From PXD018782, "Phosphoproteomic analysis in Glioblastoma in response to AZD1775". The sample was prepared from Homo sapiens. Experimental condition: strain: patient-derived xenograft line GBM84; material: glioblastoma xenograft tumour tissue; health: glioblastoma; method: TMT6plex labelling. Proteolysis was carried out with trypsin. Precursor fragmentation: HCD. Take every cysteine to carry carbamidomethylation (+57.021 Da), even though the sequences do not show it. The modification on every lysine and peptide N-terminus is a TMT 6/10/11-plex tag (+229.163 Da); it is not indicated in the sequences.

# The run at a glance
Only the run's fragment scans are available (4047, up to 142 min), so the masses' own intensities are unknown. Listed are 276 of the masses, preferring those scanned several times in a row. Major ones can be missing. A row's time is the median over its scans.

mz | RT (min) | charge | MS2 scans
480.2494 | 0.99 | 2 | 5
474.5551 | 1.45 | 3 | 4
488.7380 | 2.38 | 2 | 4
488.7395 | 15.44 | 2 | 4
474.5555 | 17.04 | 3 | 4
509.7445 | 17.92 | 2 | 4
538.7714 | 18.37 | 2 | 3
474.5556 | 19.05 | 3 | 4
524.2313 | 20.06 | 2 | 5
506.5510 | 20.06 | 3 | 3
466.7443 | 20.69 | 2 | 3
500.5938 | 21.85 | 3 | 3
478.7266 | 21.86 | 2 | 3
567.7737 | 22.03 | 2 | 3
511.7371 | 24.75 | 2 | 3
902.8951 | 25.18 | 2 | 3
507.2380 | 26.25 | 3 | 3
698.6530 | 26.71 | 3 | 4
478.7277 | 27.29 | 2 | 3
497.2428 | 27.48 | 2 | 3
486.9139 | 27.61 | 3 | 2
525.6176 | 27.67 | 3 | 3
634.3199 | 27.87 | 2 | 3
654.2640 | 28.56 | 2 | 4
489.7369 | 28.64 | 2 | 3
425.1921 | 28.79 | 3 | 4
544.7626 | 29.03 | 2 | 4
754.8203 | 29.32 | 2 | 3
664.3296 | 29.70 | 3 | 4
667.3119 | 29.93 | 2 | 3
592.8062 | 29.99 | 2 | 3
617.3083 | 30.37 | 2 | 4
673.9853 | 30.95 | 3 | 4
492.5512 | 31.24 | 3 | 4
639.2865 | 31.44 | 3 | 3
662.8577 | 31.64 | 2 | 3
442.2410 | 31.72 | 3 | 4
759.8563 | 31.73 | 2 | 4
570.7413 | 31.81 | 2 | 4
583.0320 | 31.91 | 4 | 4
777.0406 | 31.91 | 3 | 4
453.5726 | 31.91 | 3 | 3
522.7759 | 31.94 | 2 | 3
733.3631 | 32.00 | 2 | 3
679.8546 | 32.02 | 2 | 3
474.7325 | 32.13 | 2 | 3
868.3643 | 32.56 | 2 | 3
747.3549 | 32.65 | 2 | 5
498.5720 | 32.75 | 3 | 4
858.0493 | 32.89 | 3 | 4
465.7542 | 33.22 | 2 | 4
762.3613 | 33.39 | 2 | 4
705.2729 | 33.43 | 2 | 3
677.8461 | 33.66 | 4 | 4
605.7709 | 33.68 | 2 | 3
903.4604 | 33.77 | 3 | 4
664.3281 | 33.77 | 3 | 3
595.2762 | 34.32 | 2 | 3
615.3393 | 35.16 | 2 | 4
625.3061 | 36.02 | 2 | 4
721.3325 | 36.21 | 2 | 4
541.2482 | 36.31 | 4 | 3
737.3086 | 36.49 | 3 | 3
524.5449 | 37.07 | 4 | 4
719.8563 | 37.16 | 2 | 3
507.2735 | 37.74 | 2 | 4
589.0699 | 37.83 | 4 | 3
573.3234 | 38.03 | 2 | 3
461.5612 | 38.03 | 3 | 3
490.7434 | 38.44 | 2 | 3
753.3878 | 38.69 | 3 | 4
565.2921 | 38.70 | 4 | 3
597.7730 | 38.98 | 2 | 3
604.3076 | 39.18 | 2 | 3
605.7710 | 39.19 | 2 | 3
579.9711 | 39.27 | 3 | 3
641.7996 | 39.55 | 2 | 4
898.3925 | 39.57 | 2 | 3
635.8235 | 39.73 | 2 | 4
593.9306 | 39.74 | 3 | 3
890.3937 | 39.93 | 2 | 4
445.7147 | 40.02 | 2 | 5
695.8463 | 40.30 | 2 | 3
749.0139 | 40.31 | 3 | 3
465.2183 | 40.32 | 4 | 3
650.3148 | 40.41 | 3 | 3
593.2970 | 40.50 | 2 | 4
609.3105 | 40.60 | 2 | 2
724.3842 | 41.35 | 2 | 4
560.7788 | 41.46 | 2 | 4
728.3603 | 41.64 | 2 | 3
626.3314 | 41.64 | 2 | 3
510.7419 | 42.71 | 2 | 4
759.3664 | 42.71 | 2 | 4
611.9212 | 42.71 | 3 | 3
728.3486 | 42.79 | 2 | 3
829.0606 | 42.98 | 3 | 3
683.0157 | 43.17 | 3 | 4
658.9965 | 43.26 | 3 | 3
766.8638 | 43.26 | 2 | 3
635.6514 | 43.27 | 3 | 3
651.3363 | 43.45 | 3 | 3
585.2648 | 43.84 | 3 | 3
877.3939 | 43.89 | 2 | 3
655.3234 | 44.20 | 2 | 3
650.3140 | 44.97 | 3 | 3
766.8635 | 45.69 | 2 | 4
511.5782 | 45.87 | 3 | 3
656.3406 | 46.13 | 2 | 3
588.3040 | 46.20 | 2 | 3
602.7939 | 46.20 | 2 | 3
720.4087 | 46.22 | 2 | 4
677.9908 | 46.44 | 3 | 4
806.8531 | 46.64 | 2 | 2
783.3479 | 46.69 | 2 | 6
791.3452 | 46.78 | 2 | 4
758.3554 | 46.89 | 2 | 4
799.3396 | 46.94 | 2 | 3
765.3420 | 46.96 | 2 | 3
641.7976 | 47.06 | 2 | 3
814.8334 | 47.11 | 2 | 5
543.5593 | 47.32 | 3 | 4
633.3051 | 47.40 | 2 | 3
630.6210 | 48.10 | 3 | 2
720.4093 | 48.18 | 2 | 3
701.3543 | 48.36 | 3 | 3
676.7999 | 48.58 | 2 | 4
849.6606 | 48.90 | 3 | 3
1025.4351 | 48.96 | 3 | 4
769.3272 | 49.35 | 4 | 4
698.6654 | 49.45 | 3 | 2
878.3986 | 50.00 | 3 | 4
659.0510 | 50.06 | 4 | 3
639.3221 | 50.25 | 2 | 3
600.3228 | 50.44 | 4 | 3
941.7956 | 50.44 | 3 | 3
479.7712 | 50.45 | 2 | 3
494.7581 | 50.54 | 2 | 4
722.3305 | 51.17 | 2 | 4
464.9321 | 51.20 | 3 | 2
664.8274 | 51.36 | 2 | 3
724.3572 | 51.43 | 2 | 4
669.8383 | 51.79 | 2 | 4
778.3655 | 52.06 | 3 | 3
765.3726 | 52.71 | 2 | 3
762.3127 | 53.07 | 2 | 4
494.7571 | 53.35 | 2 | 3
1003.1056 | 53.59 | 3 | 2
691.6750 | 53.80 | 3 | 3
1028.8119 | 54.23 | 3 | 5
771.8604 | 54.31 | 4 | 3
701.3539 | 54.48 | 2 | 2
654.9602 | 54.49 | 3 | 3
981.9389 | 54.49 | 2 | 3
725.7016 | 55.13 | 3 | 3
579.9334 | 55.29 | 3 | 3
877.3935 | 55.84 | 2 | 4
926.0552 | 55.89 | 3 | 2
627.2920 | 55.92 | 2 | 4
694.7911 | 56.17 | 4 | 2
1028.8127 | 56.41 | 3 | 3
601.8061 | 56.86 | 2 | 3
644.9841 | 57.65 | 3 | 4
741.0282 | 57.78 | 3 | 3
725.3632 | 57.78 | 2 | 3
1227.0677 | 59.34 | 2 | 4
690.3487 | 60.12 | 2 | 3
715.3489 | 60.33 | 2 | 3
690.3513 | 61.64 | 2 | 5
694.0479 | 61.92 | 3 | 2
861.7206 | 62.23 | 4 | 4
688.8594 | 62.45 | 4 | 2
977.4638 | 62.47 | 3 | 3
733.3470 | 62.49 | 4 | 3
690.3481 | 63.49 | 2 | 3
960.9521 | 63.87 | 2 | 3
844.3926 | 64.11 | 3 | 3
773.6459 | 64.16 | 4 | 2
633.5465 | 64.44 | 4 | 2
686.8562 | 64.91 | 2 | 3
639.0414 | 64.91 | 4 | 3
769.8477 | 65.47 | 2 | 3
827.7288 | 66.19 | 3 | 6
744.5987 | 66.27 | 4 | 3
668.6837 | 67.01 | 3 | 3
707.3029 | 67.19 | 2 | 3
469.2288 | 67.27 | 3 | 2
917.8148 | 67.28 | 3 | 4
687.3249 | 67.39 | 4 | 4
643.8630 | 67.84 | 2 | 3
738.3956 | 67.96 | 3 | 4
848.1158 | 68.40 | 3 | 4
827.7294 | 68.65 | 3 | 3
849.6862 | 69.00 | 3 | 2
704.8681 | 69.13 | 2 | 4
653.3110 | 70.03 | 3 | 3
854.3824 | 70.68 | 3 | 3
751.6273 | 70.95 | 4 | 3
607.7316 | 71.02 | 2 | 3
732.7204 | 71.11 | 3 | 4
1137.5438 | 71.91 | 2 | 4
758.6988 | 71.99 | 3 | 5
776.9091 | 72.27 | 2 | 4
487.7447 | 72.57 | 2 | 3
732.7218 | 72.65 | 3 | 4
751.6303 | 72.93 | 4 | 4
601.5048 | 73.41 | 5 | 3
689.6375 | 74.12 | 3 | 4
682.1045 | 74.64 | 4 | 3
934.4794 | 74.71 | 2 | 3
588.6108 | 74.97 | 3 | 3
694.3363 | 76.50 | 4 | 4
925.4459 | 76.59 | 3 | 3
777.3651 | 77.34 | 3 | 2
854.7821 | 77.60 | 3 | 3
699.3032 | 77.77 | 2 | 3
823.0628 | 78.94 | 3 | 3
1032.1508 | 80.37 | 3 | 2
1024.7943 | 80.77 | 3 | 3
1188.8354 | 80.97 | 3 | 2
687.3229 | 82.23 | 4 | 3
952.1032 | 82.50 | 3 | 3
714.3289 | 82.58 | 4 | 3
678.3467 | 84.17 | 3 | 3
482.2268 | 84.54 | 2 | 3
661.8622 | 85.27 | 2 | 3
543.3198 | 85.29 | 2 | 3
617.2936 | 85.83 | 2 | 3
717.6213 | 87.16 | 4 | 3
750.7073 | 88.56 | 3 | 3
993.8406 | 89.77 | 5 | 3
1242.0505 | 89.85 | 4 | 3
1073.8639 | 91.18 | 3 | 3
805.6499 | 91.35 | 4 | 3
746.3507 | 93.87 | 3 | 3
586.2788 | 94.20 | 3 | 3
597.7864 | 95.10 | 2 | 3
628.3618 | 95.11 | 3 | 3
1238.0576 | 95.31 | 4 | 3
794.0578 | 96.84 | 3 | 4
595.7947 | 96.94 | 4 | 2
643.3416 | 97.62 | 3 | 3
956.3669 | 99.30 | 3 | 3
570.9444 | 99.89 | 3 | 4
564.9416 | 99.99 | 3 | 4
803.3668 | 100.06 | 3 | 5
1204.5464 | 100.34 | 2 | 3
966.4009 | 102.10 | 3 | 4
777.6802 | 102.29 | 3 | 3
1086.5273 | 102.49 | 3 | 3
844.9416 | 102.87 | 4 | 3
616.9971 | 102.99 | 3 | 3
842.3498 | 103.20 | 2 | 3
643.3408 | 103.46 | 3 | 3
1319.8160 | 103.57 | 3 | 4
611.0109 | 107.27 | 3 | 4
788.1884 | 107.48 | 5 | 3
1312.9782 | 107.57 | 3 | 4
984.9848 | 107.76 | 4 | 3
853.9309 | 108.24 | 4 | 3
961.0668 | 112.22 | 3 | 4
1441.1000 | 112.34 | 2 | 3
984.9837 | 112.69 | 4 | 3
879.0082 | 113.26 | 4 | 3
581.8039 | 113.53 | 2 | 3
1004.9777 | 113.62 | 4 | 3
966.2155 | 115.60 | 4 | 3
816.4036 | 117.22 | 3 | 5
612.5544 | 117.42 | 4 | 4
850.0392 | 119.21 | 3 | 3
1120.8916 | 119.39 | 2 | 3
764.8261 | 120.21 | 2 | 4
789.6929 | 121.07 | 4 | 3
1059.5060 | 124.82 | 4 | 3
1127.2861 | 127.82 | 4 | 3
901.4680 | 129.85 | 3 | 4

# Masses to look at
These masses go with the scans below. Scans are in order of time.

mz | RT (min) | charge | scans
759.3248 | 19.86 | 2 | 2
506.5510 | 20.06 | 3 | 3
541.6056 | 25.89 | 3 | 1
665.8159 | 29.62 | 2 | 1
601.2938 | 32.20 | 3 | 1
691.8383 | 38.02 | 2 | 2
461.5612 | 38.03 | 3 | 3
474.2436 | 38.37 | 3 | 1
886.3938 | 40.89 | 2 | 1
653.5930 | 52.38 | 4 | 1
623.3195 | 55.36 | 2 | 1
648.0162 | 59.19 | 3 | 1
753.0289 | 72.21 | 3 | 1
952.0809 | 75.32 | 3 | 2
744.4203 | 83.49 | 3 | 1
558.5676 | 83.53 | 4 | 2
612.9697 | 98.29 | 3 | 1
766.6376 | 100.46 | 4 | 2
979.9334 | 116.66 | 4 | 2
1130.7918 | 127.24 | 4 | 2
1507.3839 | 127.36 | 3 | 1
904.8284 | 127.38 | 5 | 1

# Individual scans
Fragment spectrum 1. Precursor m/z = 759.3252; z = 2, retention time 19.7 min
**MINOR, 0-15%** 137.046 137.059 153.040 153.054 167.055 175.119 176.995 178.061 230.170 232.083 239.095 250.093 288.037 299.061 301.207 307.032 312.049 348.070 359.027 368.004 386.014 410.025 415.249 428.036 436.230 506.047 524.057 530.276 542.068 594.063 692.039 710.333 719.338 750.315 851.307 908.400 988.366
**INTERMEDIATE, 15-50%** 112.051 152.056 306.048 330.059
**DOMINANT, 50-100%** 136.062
Interpretation: ANDHGY[Phospho]DNFR, 0.90
Peak annotations:
b3: 530.276
y3: 436.230
y7: 988.366
parent-H3PO4++: 710.333
whole tag: 230.170
y1: 175.119
parent-H2O++: 750.315
b1: 301.207
y6: 851.307
b2: 415.249

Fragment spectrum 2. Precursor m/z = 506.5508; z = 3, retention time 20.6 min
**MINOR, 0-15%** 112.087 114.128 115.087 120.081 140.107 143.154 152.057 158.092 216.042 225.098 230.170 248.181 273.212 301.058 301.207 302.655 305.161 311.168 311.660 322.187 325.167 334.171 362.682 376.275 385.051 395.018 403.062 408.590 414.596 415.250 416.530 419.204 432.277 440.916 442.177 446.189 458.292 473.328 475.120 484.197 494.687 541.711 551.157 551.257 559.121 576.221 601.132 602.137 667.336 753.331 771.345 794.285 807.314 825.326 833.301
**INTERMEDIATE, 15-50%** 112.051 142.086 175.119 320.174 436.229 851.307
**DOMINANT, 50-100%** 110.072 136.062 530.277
The same neutral mass as scan 1, in a different charge state. Recurring here: scan 1's b1, b2, b3, y1, y3 and y6.
Interpretation: ANDHGY[Phospho]DNFR, 0.99
Peak annotations:
Imm-H: 110.072
b3: 530.277
y6: 851.307
y1: 175.119
y3: 436.229
whole tag: 230.170
b5++: 362.682
b4++: 334.171
Imm-F: 120.081
b2: 415.250
Imm-Y(ph): 216.042
b4-H2O++: 325.167
y4: 551.257
y1-NH3: 158.092
y2: 322.187
b7++: 541.711
y5: 794.285
y7++: 494.687
b6++: 484.197
Imm-R-NH3: 112.087
internal GY[Phospho]: 301.058
b1: 301.207
y6-H2O: 833.301
y2-NH3: 305.161
y3-NH3: 419.204
b4: 667.336
a1: 273.212

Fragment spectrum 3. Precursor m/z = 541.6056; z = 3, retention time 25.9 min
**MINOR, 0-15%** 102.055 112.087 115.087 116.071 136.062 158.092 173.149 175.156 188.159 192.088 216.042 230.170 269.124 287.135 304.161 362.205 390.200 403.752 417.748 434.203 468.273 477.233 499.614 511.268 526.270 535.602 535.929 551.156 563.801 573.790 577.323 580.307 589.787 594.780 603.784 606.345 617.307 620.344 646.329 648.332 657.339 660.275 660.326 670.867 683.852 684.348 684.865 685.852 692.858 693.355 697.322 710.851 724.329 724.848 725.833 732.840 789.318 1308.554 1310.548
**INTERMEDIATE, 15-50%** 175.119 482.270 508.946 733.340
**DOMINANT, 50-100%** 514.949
Interpretation: CSKEY[Phospho]LER, 0.99
Peak annotations:
y1: 175.119
b4++: 482.270
parent-H3PO4+++: 508.946
b5++: 603.784
parent-H2O+++: 535.602
b7++: 724.848
whole tag: 230.170
b6++: 660.326
Imm-Y(ph): 216.042
Imm-R-NH3: 112.087
b3++: 417.748
y1-NH3: 158.092
y7++: 617.307
b1: 390.200
y4: 660.275
a1: 362.205
y6++: 573.790
y2: 304.161
b5-H2O++: 594.780
Imm-E: 102.055
parent-NH3+++: 535.929
b2: 477.233
y2-NH3: 287.135
y5: 789.318

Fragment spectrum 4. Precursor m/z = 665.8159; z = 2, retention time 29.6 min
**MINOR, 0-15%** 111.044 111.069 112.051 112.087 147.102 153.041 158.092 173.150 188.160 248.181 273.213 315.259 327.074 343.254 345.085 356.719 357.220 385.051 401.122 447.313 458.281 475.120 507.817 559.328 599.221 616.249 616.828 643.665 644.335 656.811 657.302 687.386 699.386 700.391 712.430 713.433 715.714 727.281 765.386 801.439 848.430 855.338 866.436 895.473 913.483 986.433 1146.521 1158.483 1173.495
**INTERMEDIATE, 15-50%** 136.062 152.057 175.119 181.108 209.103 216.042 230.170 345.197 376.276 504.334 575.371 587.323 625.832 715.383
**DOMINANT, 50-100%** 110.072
Interpretation: DLEQPTY[Phospho]R, 0.99
Peak annotations:
whole tag: 230.170
Imm-Y(ph): 216.042
b4: 715.383
b1: 345.197
b3: 587.323
y1: 175.119
y4: 616.249
parent-H3PO4++: 616.828
y7: 986.433
y5-NH3: 727.281
b2: 458.281
parent-H2O++: 656.811
y4-NH3: 599.221
y6-H2O: 855.338
y2-NH3: 401.122
Imm-R-NH3: 112.087
a3: 559.328
b6-H2O: 895.473
b6: 913.483
parent-NH3++: 657.302
y1-NH3: 158.092
a4: 687.386

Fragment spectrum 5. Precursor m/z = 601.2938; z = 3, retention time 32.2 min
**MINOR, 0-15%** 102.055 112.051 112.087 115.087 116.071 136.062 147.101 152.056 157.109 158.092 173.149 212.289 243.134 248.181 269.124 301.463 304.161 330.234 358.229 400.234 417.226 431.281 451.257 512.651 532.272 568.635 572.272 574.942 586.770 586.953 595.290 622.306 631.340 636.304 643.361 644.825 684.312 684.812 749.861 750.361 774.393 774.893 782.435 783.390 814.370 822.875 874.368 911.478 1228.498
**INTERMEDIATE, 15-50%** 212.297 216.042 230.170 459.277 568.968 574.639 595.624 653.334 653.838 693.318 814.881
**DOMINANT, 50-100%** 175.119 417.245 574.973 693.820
Interpretation: QTPSREY[Phospho]VDLER, 0.99
Peak annotations:
y1: 175.119
y3: 417.245
b9++ isotope: 693.820
b9++: 693.318
b2: 459.277
parent-NH3+++: 595.624
whole tag: 230.170
parent-H3PO4+++ isotope: 568.968
Imm-Y(ph): 216.042
y4: 532.272
b1: 358.229
Imm-E: 102.055
Imm-R-NH3: 112.087
b9-H2O++ isotope: 684.812
y1-NH3: 158.092
parent-H3PO4+++: 568.635
b5++: 400.234
y2: 304.161
b9-H2O++: 684.312
b10++ isotope: 750.361
b4: 643.361
y5: 631.340
b6-NH3: 911.478
b10++: 749.861
parent-H2O+++: 595.290
a1: 330.234
y6: 874.368
b5-NH3: 782.435
y1-H2O: 157.109
internal LE: 243.134
a2: 431.281

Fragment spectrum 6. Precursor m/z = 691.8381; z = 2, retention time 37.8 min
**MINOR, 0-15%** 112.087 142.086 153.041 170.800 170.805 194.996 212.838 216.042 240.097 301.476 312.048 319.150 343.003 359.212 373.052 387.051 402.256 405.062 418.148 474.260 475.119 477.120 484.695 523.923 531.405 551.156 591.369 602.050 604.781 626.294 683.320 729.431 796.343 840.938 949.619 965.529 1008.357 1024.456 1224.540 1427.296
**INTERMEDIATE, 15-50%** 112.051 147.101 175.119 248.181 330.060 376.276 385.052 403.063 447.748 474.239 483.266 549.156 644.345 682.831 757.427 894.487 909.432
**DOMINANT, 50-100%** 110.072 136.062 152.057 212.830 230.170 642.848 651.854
Interpretation: EDLGLHAY[Phospho]R, 0.99
Peak annotations:
whole tag: 230.170
parent-H3PO4++: 642.848
Imm-H: 110.072
b2: 474.239
y1: 175.119
b6++: 447.748
b5: 757.427
y7: 909.432
b4: 644.345
parent-H2O++: 682.831
b7++: 483.266
b6: 894.487
b1: 359.212
b8++: 604.781
parent-NH3++: 683.320
a5: 729.431
Imm-Y(ph): 216.042
y2: 418.148
b7: 965.529
Imm-R-NH3: 112.087
y6: 796.343
y8: 1024.456
b7-H2O++: 474.260

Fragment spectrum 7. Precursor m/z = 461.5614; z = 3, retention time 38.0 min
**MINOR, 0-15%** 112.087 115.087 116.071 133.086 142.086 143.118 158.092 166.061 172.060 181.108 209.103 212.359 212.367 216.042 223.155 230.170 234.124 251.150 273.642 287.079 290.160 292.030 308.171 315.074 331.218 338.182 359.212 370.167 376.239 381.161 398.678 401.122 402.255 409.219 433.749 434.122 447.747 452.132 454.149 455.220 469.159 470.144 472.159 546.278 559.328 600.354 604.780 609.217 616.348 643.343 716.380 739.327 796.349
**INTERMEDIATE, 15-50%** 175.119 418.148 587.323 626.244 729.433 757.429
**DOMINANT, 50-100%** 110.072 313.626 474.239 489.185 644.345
Same neutral mass as scan 6, in a different charge state and at about the same time. Recurring here: scan 6's b2, b4, b5, b6++, b8++, y1, y2 and y6.
Interpretation: EDLGLHAY[Phospho]R, 0.99
Peak annotations:
Imm-H: 110.072
y3: 489.185
b4: 644.345
y4++: 313.626
b2: 474.239
y4: 626.244
b5: 757.429
a5: 729.433
b3: 587.323
y1: 175.119
y2: 418.148
internal HA: 209.103
b1: 359.212
y6: 796.349
internal AY[Phospho]: 315.074
whole tag: 230.170
y6++: 398.678
y7++: 455.220
internal HA-CO: 181.108
y3-NH3: 472.159
a1: 331.218
a4: 616.348
y1-NH3: 158.092
y5++: 370.167
y5: 739.327
a3: 559.328
internal HAY[Phospho]: 452.132
internal AY[Phospho]-CO: 287.079
y2-NH3: 401.122
y4-NH3: 609.217
Imm-R-NH3: 112.087
b6++: 447.747
internal LH: 251.150
Imm-Y(ph): 216.042
internal GLH: 308.171
internal LH-CO: 223.155
b8++: 604.780

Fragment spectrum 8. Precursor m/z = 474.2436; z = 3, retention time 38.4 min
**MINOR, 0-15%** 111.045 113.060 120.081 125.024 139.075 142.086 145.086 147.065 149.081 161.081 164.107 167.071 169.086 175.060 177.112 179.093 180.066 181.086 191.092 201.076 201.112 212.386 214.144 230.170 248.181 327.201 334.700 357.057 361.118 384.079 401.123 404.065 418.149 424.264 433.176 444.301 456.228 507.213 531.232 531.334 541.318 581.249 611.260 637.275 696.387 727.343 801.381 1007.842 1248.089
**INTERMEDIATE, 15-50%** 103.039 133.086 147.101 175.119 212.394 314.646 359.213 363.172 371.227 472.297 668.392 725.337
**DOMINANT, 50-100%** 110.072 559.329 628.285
Interpretation: ELSHPPLY[Phospho]R, 0.99
Peak annotations:
y4: 628.285
b3: 559.329
Imm-H: 110.072
y5: 725.337
y5++: 363.172
b2: 472.297
y4++: 314.646
y1: 175.119
b1: 359.213
a4: 668.392
b3-H2O: 541.318
y3: 531.232
whole tag: 230.170
y4-NH3: 611.260
b4: 696.387
a3: 531.334
y2: 418.149
y2-NH3: 401.123
a2: 444.301

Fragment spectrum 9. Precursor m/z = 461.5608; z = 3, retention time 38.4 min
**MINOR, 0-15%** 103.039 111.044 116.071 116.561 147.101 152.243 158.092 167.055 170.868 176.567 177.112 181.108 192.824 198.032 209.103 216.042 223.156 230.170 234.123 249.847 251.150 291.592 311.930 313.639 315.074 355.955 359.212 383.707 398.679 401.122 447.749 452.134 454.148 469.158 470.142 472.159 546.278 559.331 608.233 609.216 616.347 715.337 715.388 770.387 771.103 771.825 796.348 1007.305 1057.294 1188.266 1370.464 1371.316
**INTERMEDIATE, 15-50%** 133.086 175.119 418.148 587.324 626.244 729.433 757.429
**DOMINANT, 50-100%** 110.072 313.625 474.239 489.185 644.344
Same neutral mass as scan 6, at another charge. The peaks in common include that scan's b1, b2, b4, b5, b6++, y1, y2 and y6.
Interpretation: EDLGLHAY[Phospho]R, 0.99
Peak annotations:
Imm-H: 110.072
y4++: 313.625
b4: 644.344
y3: 489.185
b2: 474.239
y4: 626.244
a5: 729.433
b5: 757.429
y1: 175.119
y2: 418.148
b3: 587.324
y6++: 398.679
internal HA: 209.103
b1: 359.212
whole tag: 230.170
y6: 796.348
internal AY[Phospho]: 315.074
internal HA-CO: 181.108
y1-NH3: 158.092
a3: 559.331
y3-NH3: 472.159
y4-H2O: 608.233
y4-NH3: 609.216
Imm-Y(ph): 216.042
internal HAY[Phospho]: 452.134
y2-NH3: 401.122
b6++: 447.749
internal LH: 251.150
a4: 616.347
internal LH-CO: 223.156

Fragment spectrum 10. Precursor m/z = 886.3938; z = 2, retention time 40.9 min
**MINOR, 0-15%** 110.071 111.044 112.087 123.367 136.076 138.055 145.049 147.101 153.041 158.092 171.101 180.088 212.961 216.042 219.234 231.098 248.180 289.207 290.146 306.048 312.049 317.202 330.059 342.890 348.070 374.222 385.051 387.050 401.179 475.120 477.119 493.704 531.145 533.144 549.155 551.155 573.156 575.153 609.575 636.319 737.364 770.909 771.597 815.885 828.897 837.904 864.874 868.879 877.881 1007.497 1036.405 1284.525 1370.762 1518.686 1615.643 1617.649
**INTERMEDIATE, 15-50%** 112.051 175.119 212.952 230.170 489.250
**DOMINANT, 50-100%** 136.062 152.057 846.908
Interpretation: SGDFTTSSY[Phospho]VQDR, 0.50 / SGDFTTS[Phospho]SYVQDR, 0.15 / SGDFTT[Phospho]SSYVQDR, 0.15 / SGDFTTSS[Phospho]YVQDR, 0.10
The site of the modification is ambiguous.
Peak annotations (first sequence):
y1: 175.119
b3: 489.250
whole tag: 230.170
parent-NH3++: 877.881
Imm-Y: 136.076
b5: 737.364
Imm-R-NH3: 112.087
y2: 290.146
a1: 289.207
b4: 636.319
Imm-Y(ph): 216.042
y1-NH3: 158.092
b1: 317.202
y3-NH3: 401.179
b2: 374.222

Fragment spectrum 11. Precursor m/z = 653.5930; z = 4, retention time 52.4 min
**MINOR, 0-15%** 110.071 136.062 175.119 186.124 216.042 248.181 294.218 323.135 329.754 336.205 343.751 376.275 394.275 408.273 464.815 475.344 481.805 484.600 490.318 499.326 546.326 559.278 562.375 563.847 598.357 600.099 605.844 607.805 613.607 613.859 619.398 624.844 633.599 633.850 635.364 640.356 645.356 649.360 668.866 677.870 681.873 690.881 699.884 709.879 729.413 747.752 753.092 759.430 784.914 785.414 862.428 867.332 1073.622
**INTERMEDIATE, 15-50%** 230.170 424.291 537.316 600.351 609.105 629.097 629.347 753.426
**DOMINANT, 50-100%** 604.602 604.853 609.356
Interpretation: KVELS[Phospho]ES[Phospho]EEDKGGK, 0.99
Peak annotations:
parent-H3PO4++++ isotope: 629.347
parent-H3PO4++++: 629.097
y4++: 424.291
y6-H2O++: 537.316
whole tag: 230.170
y1: 376.275
b3++: 408.273
y3: 490.318
b1++: 294.218
b6-H3PO4++: 563.847
b5-H3PO4++: 499.326
y5++: 481.805
y9-H3PO4++: 709.879
b2++: 343.751
y8-H3PO4++: 645.356
y6++: 546.326
b4++: 464.815

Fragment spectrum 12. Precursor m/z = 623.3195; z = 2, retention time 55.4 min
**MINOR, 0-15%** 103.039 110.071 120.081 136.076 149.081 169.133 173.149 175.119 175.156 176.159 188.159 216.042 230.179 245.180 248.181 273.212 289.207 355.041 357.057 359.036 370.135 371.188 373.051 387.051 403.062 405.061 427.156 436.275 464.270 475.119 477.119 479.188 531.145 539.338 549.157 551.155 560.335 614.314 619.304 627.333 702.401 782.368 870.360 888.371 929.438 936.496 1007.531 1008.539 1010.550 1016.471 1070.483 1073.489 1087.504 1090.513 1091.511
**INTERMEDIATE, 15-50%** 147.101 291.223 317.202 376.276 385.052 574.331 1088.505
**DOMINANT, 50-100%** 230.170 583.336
Interpretation: none found

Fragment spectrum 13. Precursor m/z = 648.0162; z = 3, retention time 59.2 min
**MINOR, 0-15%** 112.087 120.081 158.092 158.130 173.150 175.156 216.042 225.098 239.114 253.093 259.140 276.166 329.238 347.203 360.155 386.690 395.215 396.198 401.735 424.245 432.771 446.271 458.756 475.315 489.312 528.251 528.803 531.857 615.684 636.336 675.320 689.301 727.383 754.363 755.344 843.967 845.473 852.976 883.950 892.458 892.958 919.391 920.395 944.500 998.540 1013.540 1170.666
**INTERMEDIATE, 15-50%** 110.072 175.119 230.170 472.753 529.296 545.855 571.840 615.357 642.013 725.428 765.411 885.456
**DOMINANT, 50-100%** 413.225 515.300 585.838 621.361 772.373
Interpretation: Y[Phospho]KNILPFDHTR, 0.99
Peak annotations:
y3: 413.225
y6: 772.373
b5++: 585.838
y1: 175.119
b4++: 529.296
b8++: 765.411
Imm-H: 110.072
b3++: 472.753
whole tag: 230.170
parent-H3PO4+++: 615.357
y7: 885.456
parent-H2O+++: 642.013
y2: 276.166
Imm-F: 120.081
internal PFD: 360.155
internal DH: 253.093
y1-NH3: 158.092
Imm-Y(ph): 216.042
internal HT: 239.114
y6-H2O: 754.363
y5: 675.320
y2-NH3: 259.140
b3: 944.500
y3-NH3: 396.198
b5: 1170.666
Imm-R-NH3: 112.087
y4: 528.251
y6++: 386.690
y8: 998.540
y3-H2O: 395.215
y6-NH3: 755.344
internal DH-CO: 225.098

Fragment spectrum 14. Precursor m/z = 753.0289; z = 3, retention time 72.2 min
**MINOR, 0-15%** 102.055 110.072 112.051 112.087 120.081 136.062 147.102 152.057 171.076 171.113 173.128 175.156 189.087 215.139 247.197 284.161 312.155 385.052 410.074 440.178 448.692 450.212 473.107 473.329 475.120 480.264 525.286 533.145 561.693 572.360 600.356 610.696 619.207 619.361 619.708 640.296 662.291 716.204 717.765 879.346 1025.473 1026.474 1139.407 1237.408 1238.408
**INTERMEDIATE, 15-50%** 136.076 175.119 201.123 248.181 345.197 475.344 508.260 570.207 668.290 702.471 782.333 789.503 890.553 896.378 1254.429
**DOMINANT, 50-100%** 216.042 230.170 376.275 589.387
Interpretation: DYCNNY[Phospho]DLTSLNVK, 0.99
Peak annotations:
y1: 376.275
y3: 589.387
Imm-Y(ph): 216.042
whole tag: 230.170
y2: 475.344
b7: 1254.429
b3: 668.290
y5: 789.503
b2: 508.260
y4: 702.471
b4: 782.333
b5: 896.378
Imm-Y: 136.076
b1: 345.197
internal SL: 201.123
y6: 890.553
internal SL-CO: 173.128
a3: 640.296
y3-NH3: 572.360
b6: 1139.407
internal TS-H2O: 171.076
b7-NH3 isotope: 1238.408
b5-NH3: 879.346
b7-NH3: 1237.408
internal LT: 215.139
internal NY[Phospho]D: 473.107
a2: 480.264
internal TS: 189.087

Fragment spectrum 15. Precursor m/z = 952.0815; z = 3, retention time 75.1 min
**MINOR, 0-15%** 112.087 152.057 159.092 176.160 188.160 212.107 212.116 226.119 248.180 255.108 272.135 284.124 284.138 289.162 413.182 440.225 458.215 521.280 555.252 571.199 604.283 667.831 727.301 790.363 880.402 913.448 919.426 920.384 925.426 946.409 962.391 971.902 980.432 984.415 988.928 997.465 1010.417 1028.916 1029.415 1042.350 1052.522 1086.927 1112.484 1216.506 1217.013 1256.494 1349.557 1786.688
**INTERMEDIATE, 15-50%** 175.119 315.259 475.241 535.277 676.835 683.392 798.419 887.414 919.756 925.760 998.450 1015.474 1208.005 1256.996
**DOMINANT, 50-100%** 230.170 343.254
Interpretation: LPQDDDRPADEY[Phospho]DQPWEWNR, 0.99
Peak annotations:
whole tag: 230.170
b1: 343.254
a1: 315.259
y7: 1015.474
b10++: 676.835
y1: 175.119
y6: 887.414
y3: 475.241
b5: 798.419
y7-NH3: 998.450
b4: 683.392
b7++: 535.277
y19++ isotope: 1256.996
y15++ isotope: 1029.415
b6: 913.448
b13++: 920.384
Imm-W: 159.092
y2-NH3: 272.135
y4: 604.283
parent-NH3+++: 946.409
y15++: 1028.916
y7-H2O: 997.465
b14++: 984.415
internal DRPA: 440.225
y2: 289.162
y5: 790.363
parent-H3PO4+++: 919.426
internal PAD: 284.124
Imm-R-NH3: 112.087
b7-NH3: 1052.522
internal PW: 284.138
internal PQDDD: 571.199
y19++: 1256.494
internal PQ: 226.119
b10-H2O++: 667.831
internal PWE: 413.182
y14-H2O++: 962.391
internal PQDDDR: 727.301
y3-NH3: 458.215
y8-H2O: 1112.484

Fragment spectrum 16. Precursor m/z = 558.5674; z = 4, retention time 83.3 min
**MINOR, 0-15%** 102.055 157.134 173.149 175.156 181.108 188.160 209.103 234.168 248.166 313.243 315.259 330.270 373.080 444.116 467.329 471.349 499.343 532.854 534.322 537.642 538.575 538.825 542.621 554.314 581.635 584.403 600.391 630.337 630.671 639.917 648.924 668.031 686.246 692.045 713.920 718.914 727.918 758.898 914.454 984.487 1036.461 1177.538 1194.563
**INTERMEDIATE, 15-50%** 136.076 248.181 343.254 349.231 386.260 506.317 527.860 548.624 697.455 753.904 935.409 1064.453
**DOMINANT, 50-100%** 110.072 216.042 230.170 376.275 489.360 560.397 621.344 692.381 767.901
Interpretation: LYDAY[Phospho]ELKHALK, 0.99
Peak annotations:
whole tag: 230.170
Imm-H: 110.072
y2: 489.360
y3: 560.397
b3: 621.344
Imm-Y(ph): 216.042
b4: 692.381
b8++: 767.901
y1: 376.275
y4: 697.455
y5++: 527.860
b6: 1064.453
y4++: 349.231
Imm-Y: 136.076
b1: 343.254
b5: 935.409
b2: 506.317
y6++: 584.403
internal HA: 209.103
b10+++: 581.635
Imm-E: 102.055
y7++: 648.924
internal ELK: 600.391
y2-H2O: 471.349
internal Y[Phospho]E: 373.080
a1: 315.259
y11+++ isotope: 630.671
b7: 1177.538
y9+++: 537.642
internal HA-CO: 181.108
parent-NH3++++: 554.314
y7-H2O++: 639.917
y11+++: 630.337
b8-H2O++: 758.898
a6: 1036.461
internal AY[Phospho]E: 444.116

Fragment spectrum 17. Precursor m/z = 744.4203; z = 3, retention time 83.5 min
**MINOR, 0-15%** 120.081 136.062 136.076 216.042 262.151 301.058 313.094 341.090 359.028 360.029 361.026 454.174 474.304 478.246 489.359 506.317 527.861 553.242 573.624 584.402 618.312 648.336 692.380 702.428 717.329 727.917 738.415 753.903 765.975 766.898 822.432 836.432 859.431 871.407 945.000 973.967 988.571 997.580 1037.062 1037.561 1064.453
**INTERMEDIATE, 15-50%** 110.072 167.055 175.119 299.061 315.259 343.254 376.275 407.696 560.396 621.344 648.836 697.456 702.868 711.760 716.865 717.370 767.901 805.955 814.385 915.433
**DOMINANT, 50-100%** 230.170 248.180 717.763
Same neutral mass as scan 16, in a different charge state and at about the same time. The peaks in common include scan 16's b6, b8++, y1, y2, y3, y4, y5++ and y6++.
Interpretation: LYDAY[Phospho]ELKHALK, 0.99
Peak annotations:
whole tag: 230.170
parent-H3PO4+++: 711.760
y1: 376.275
Imm-H: 110.072
b3: 621.344
y4: 697.456
b1: 343.254
b8++: 767.901
y3: 560.396
a1: 315.259
y9++: 805.955
y6++: 584.402
y5++: 527.861
y2: 489.359
y11++: 945.000
parent-H2O+++: 738.415
Imm-Y: 136.076
b2: 506.317
b4: 692.380
Imm-Y(ph): 216.042
b9++: 836.432
b6: 1064.453

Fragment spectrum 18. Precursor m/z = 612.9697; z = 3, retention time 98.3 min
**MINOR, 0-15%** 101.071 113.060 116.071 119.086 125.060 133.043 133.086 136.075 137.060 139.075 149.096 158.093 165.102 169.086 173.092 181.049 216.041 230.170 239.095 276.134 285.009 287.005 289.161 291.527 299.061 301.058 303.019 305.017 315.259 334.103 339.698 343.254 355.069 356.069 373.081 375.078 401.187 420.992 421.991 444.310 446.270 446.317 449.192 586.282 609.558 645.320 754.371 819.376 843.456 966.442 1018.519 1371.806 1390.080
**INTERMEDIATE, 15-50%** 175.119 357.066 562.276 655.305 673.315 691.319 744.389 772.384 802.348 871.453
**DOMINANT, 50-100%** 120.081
Interpretation: LY[Phospho]SVVFQEICNR, 0.99
Peak annotations:
Imm-F: 120.081
b4: 772.384
b5: 871.453
b3: 673.315
y5: 691.319
a4: 744.389
y4: 562.276
y1: 175.119
y6-NH3: 802.348
b3-H2O: 655.305
y3: 449.192
y6: 819.376
y7: 966.442
internal FQ: 276.134
a3: 645.320
b1: 343.254
b2: 586.282
b4-H2O: 754.371
whole tag: 230.170
y6-H2O++: 401.187
Imm-C(cam): 133.043
y2: 289.161
Imm-Q: 101.071
Imm-Y: 136.075
a5: 843.456
Imm-Y(ph): 216.041
a1: 315.259
b6: 1018.519
y1-NH3: 158.093

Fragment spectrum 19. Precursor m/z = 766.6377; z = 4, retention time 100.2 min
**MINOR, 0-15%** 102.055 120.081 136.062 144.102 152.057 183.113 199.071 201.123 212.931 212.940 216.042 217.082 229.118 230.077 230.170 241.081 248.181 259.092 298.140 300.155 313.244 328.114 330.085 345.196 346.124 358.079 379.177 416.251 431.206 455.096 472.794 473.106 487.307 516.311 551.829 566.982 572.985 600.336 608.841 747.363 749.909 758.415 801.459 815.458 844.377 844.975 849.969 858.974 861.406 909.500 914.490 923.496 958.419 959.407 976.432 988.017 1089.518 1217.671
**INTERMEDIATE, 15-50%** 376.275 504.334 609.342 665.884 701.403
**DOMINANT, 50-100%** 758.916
Interpretation: DKEISADLADLSEELDNY[Phospho]QK, 0.99
Peak annotations:
b10++: 758.916
b7++: 609.342
y1: 376.275
b8++: 665.884
y2: 504.334
b9++: 701.403
b11++: 815.458
b12-H2O++: 849.969
whole tag: 230.170
y3: 747.363
y5: 976.432
y4: 861.406
b12++: 858.974
y2-NH3: 487.307
b14++: 988.017
b13-H2O++: 914.490
Imm-E: 102.055
b4++: 472.794
b13++: 923.496
Imm-Y(ph): 216.042
internal SE: 217.082
b6++: 551.829
y5-NH3: 959.407
y6: 1089.518
internal IS: 201.123
internal EE: 259.092
b1: 345.196
b3++: 416.251
internal SEE: 346.124
internal NY[Phospho]: 358.079
y4++: 431.206
b7: 1217.671
b5++: 516.311
internal DN: 230.077
internal EE-H2O: 241.081
internal DL: 229.118
b10-H2O++: 749.909
internal DNY[Phospho]: 473.106
internal SE-H2O: 199.071
y5-H2O: 958.419
y4-NH3: 844.377
internal ADL: 300.155
internal NY[Phospho]-CO: 330.085
internal SEE-H2O: 328.114
b7-H2O++: 600.336
internal IS-H2O: 183.113

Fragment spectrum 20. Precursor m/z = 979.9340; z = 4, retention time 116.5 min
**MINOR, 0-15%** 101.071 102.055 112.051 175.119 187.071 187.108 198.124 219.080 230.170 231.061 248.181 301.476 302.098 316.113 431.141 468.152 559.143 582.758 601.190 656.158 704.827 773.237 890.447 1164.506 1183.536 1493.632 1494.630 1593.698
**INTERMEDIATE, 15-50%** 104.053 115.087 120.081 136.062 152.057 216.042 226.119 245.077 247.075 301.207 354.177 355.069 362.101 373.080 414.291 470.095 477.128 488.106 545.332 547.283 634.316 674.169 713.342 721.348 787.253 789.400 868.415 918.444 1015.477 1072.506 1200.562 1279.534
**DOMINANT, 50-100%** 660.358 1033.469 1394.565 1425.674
Interpretation: ALMDEEDMDDVVDADEY[Phospho]LIPQQGFFSSPSTSR, 0.99
Peak annotations:
b7: 1033.469
y13: 1425.674
b10: 1394.565
b4: 660.358
y10: 1072.506
internal PQ: 226.119
internal DEY[Phospho]: 488.106
y5: 547.283
y8: 868.415
b5: 789.400
b6: 918.444
b3: 545.332
Imm-M: 104.053
y7: 721.348
internal DE: 245.077
y11: 1200.562
y13++: 713.342
internal PQQ: 354.177
y6: 634.316
internal MD: 247.075
b2: 414.291
internal EY[Phospho]-H2O: 355.069
Imm-F: 120.081
internal DMD: 362.101
internal EY[Phospho]: 373.080
y9: 1015.477
Imm-Y(ph): 216.042
b9: 1279.534
internal DEY[Phospho]-H2O: 470.095
b1: 301.207
internal DMDD: 477.128
b11 isotope: 1494.630
b8: 1164.506
internal ADEY[Phospho]: 559.143
internal DADE: 431.141
internal DEY[Phospho]L: 601.190
b11: 1493.632
internal PQ-CO: 198.124
internal MD-CO: 219.080
a6: 890.447
Imm-E: 102.055
whole tag: 230.170
internal ADE: 316.113
y11-NH3: 1183.536
internal DAD: 302.098
y1: 175.119
y13-NH3++: 704.827
Imm-Q: 101.071
internal DA: 187.071
internal DD: 231.061

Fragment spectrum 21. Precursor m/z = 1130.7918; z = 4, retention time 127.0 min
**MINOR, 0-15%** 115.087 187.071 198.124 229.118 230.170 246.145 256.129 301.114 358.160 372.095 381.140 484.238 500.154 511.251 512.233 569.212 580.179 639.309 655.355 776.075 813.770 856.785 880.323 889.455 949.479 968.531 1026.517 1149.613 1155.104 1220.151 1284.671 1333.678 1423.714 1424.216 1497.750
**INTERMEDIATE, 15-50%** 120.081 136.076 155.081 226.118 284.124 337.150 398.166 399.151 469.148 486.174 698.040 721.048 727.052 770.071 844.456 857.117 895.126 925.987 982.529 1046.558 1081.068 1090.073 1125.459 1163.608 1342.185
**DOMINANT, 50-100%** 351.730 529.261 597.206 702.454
Interpretation: KDPEERPTFEYLQSFLEDYFTATEPQY[Phospho]QPGENL, 0.90
Peak annotations:
b2++: 351.730
y5: 529.261
internal PQY[Phospho]Q: 597.206
b2: 702.454
Imm-Y: 136.076
Imm-F: 120.081
internal PQY[Phospho]: 469.148
b18+++: 895.126
internal PQ: 226.118
b13++: 1046.558
b18++: 1342.185
internal PGE: 284.124
b12++: 982.529
b15++: 1163.608
y9: 1125.459
b13+++: 698.040
b14+++: 727.052
internal PGEN: 398.166
b14++: 1090.073
b11++: 925.987
internal PG: 155.081
b14-H2O++: 1081.068
b10++: 844.456
b17+++ isotope: 857.117
b19++ isotope: 1424.216
y2: 246.145
b16++: 1220.151
y5-H2O: 511.251
y2-NH3: 229.118
y6-H2O: 639.309
internal QY[Phospho]: 372.095
b12+++: 655.355
y5-NH3: 512.233
b17++: 1284.671
whole tag: 230.170
b15-NH3++: 1155.104
b17+++: 856.785
internal GE: 187.071
y3-NH3: 358.160
b16+++: 813.770
b15+++: 776.075
internal QY[Phospho]Q: 500.154
b18-NH3++: 1333.678
b19+++: 949.479
internal PQ-CO: 198.124
b19++: 1423.714
internal GEN: 301.114

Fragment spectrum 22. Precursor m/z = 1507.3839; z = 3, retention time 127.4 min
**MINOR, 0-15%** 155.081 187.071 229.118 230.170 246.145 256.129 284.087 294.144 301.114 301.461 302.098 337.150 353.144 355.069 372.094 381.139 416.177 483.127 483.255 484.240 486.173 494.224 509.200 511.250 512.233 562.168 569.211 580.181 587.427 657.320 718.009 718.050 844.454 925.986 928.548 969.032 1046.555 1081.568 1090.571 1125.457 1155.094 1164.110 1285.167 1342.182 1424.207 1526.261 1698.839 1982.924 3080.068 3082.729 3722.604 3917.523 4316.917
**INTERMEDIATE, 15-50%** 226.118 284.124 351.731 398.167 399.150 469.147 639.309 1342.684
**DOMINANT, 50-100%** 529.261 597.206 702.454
Same neutral mass as scan 21, in a different charge state and at about the same time. The peaks in common include scan 21's b2++, b10++, b11++, b13++, b18++, y2, y5 and y9.
Interpretation: KDPEERPTFEYLQSFLEDYFTATEPQY[Phospho]QPGENL, 0.85
Peak annotations:
y5: 529.261
b2: 702.454
internal PQY[Phospho]Q: 597.206
internal PGEN: 398.167
internal PQ: 226.118
internal PGE: 284.124
b2++: 351.731
internal PQY[Phospho]: 469.147
y6-H2O: 639.309
internal PG: 155.081
y5-H2O: 511.250
b1: 587.427
internal GE: 187.071
y9: 1125.457
b18++: 1342.182
internal GEN: 301.114
whole tag: 230.170
y5-NH3: 512.233
internal QY[Phospho]: 372.094
b10++: 844.454
b13++: 1046.555
y6: 657.320
b14-NH3++: 1081.568
y2-NH3: 229.118
y2: 246.145
b4: 928.548
b11++: 925.986
b15-NH3++: 1155.094

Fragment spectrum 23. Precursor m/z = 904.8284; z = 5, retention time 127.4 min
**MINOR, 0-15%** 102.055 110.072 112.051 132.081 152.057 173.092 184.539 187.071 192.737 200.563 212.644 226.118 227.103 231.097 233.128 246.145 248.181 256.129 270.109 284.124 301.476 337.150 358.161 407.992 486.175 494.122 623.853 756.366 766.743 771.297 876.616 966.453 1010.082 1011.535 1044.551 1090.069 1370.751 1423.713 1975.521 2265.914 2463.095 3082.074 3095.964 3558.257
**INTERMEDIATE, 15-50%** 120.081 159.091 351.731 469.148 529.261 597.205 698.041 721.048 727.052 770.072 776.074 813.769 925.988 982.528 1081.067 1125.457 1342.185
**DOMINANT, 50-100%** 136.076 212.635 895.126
Same neutral mass as scan 22, in a different charge state and at about the same time. Recurring here: scan 22's b2++, b11++, b18++, y2, y5 and y9.
Interpretation: KDPEERPTFEYLQSFLEDYFTATEPQY[Phospho]QPGENL, 0.90
Peak annotations:
b18+++: 895.126
Imm-Y: 136.076
internal PQY[Phospho]Q: 597.205
Imm-F: 120.081
b13+++: 698.041
b2++: 351.731
b14+++: 727.052
b16+++: 813.769
b18++: 1342.185
y5: 529.261
y9: 1125.457
b12++: 982.528
internal PQY[Phospho]: 469.148
b15+++: 776.074
b14-H2O++: 1081.067
b11++: 925.988
internal PQ: 226.118
b14++: 1090.069
y2: 246.145
Imm-E: 102.055
internal TE: 231.097
internal GE: 187.071
internal PE: 227.103
b19++: 1423.713
internal PGE: 284.124
internal TA: 173.092
y3-NH3: 358.161

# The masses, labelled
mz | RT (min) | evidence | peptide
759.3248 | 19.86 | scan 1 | ANDHGY[Phospho]DNFR
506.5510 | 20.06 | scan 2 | ANDHGY[Phospho]DNFR
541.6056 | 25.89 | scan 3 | CSKEY[Phospho]LER
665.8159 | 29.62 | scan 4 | DLEQPTY[Phospho]R
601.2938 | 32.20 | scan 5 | QTPSREY[Phospho]VDLER
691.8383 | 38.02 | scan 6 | EDLGLHAY[Phospho]R
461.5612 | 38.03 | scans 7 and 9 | EDLGLHAY[Phospho]R
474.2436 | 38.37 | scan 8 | ELSHPPLY[Phospho]R
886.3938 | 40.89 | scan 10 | SGDFTTSSY[Phospho]VQDR (site uncertain)
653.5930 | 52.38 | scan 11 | KVELS[Phospho]ES[Phospho]EEDKGGK
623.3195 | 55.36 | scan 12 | unlabelled
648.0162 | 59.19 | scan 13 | Y[Phospho]KNILPFDHTR
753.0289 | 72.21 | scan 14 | DYCNNY[Phospho]DLTSLNVK
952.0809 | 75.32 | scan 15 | LPQDDDRPADEY[Phospho]DQPWEWNR
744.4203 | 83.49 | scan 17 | LYDAY[Phospho]ELKHALK
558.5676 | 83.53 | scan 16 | LYDAY[Phospho]ELKHALK
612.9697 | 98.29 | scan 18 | LY[Phospho]SVVFQEICNR
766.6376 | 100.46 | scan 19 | DKEISADLADLSEELDNY[Phospho]QK
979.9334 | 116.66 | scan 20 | ALMDEEDMDDVVDADEY[Phospho]LIPQQGFFSSPSTSR
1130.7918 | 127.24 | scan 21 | KDPEERPTFEYLQSFLEDYFTATEPQY[Phospho]QPGENL
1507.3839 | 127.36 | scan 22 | KDPEERPTFEYLQSFLEDYFTATEPQY[Phospho]QPGENL
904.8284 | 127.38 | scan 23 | KDPEERPTFEYLQSFLEDYFTATEPQY[Phospho]QPGENL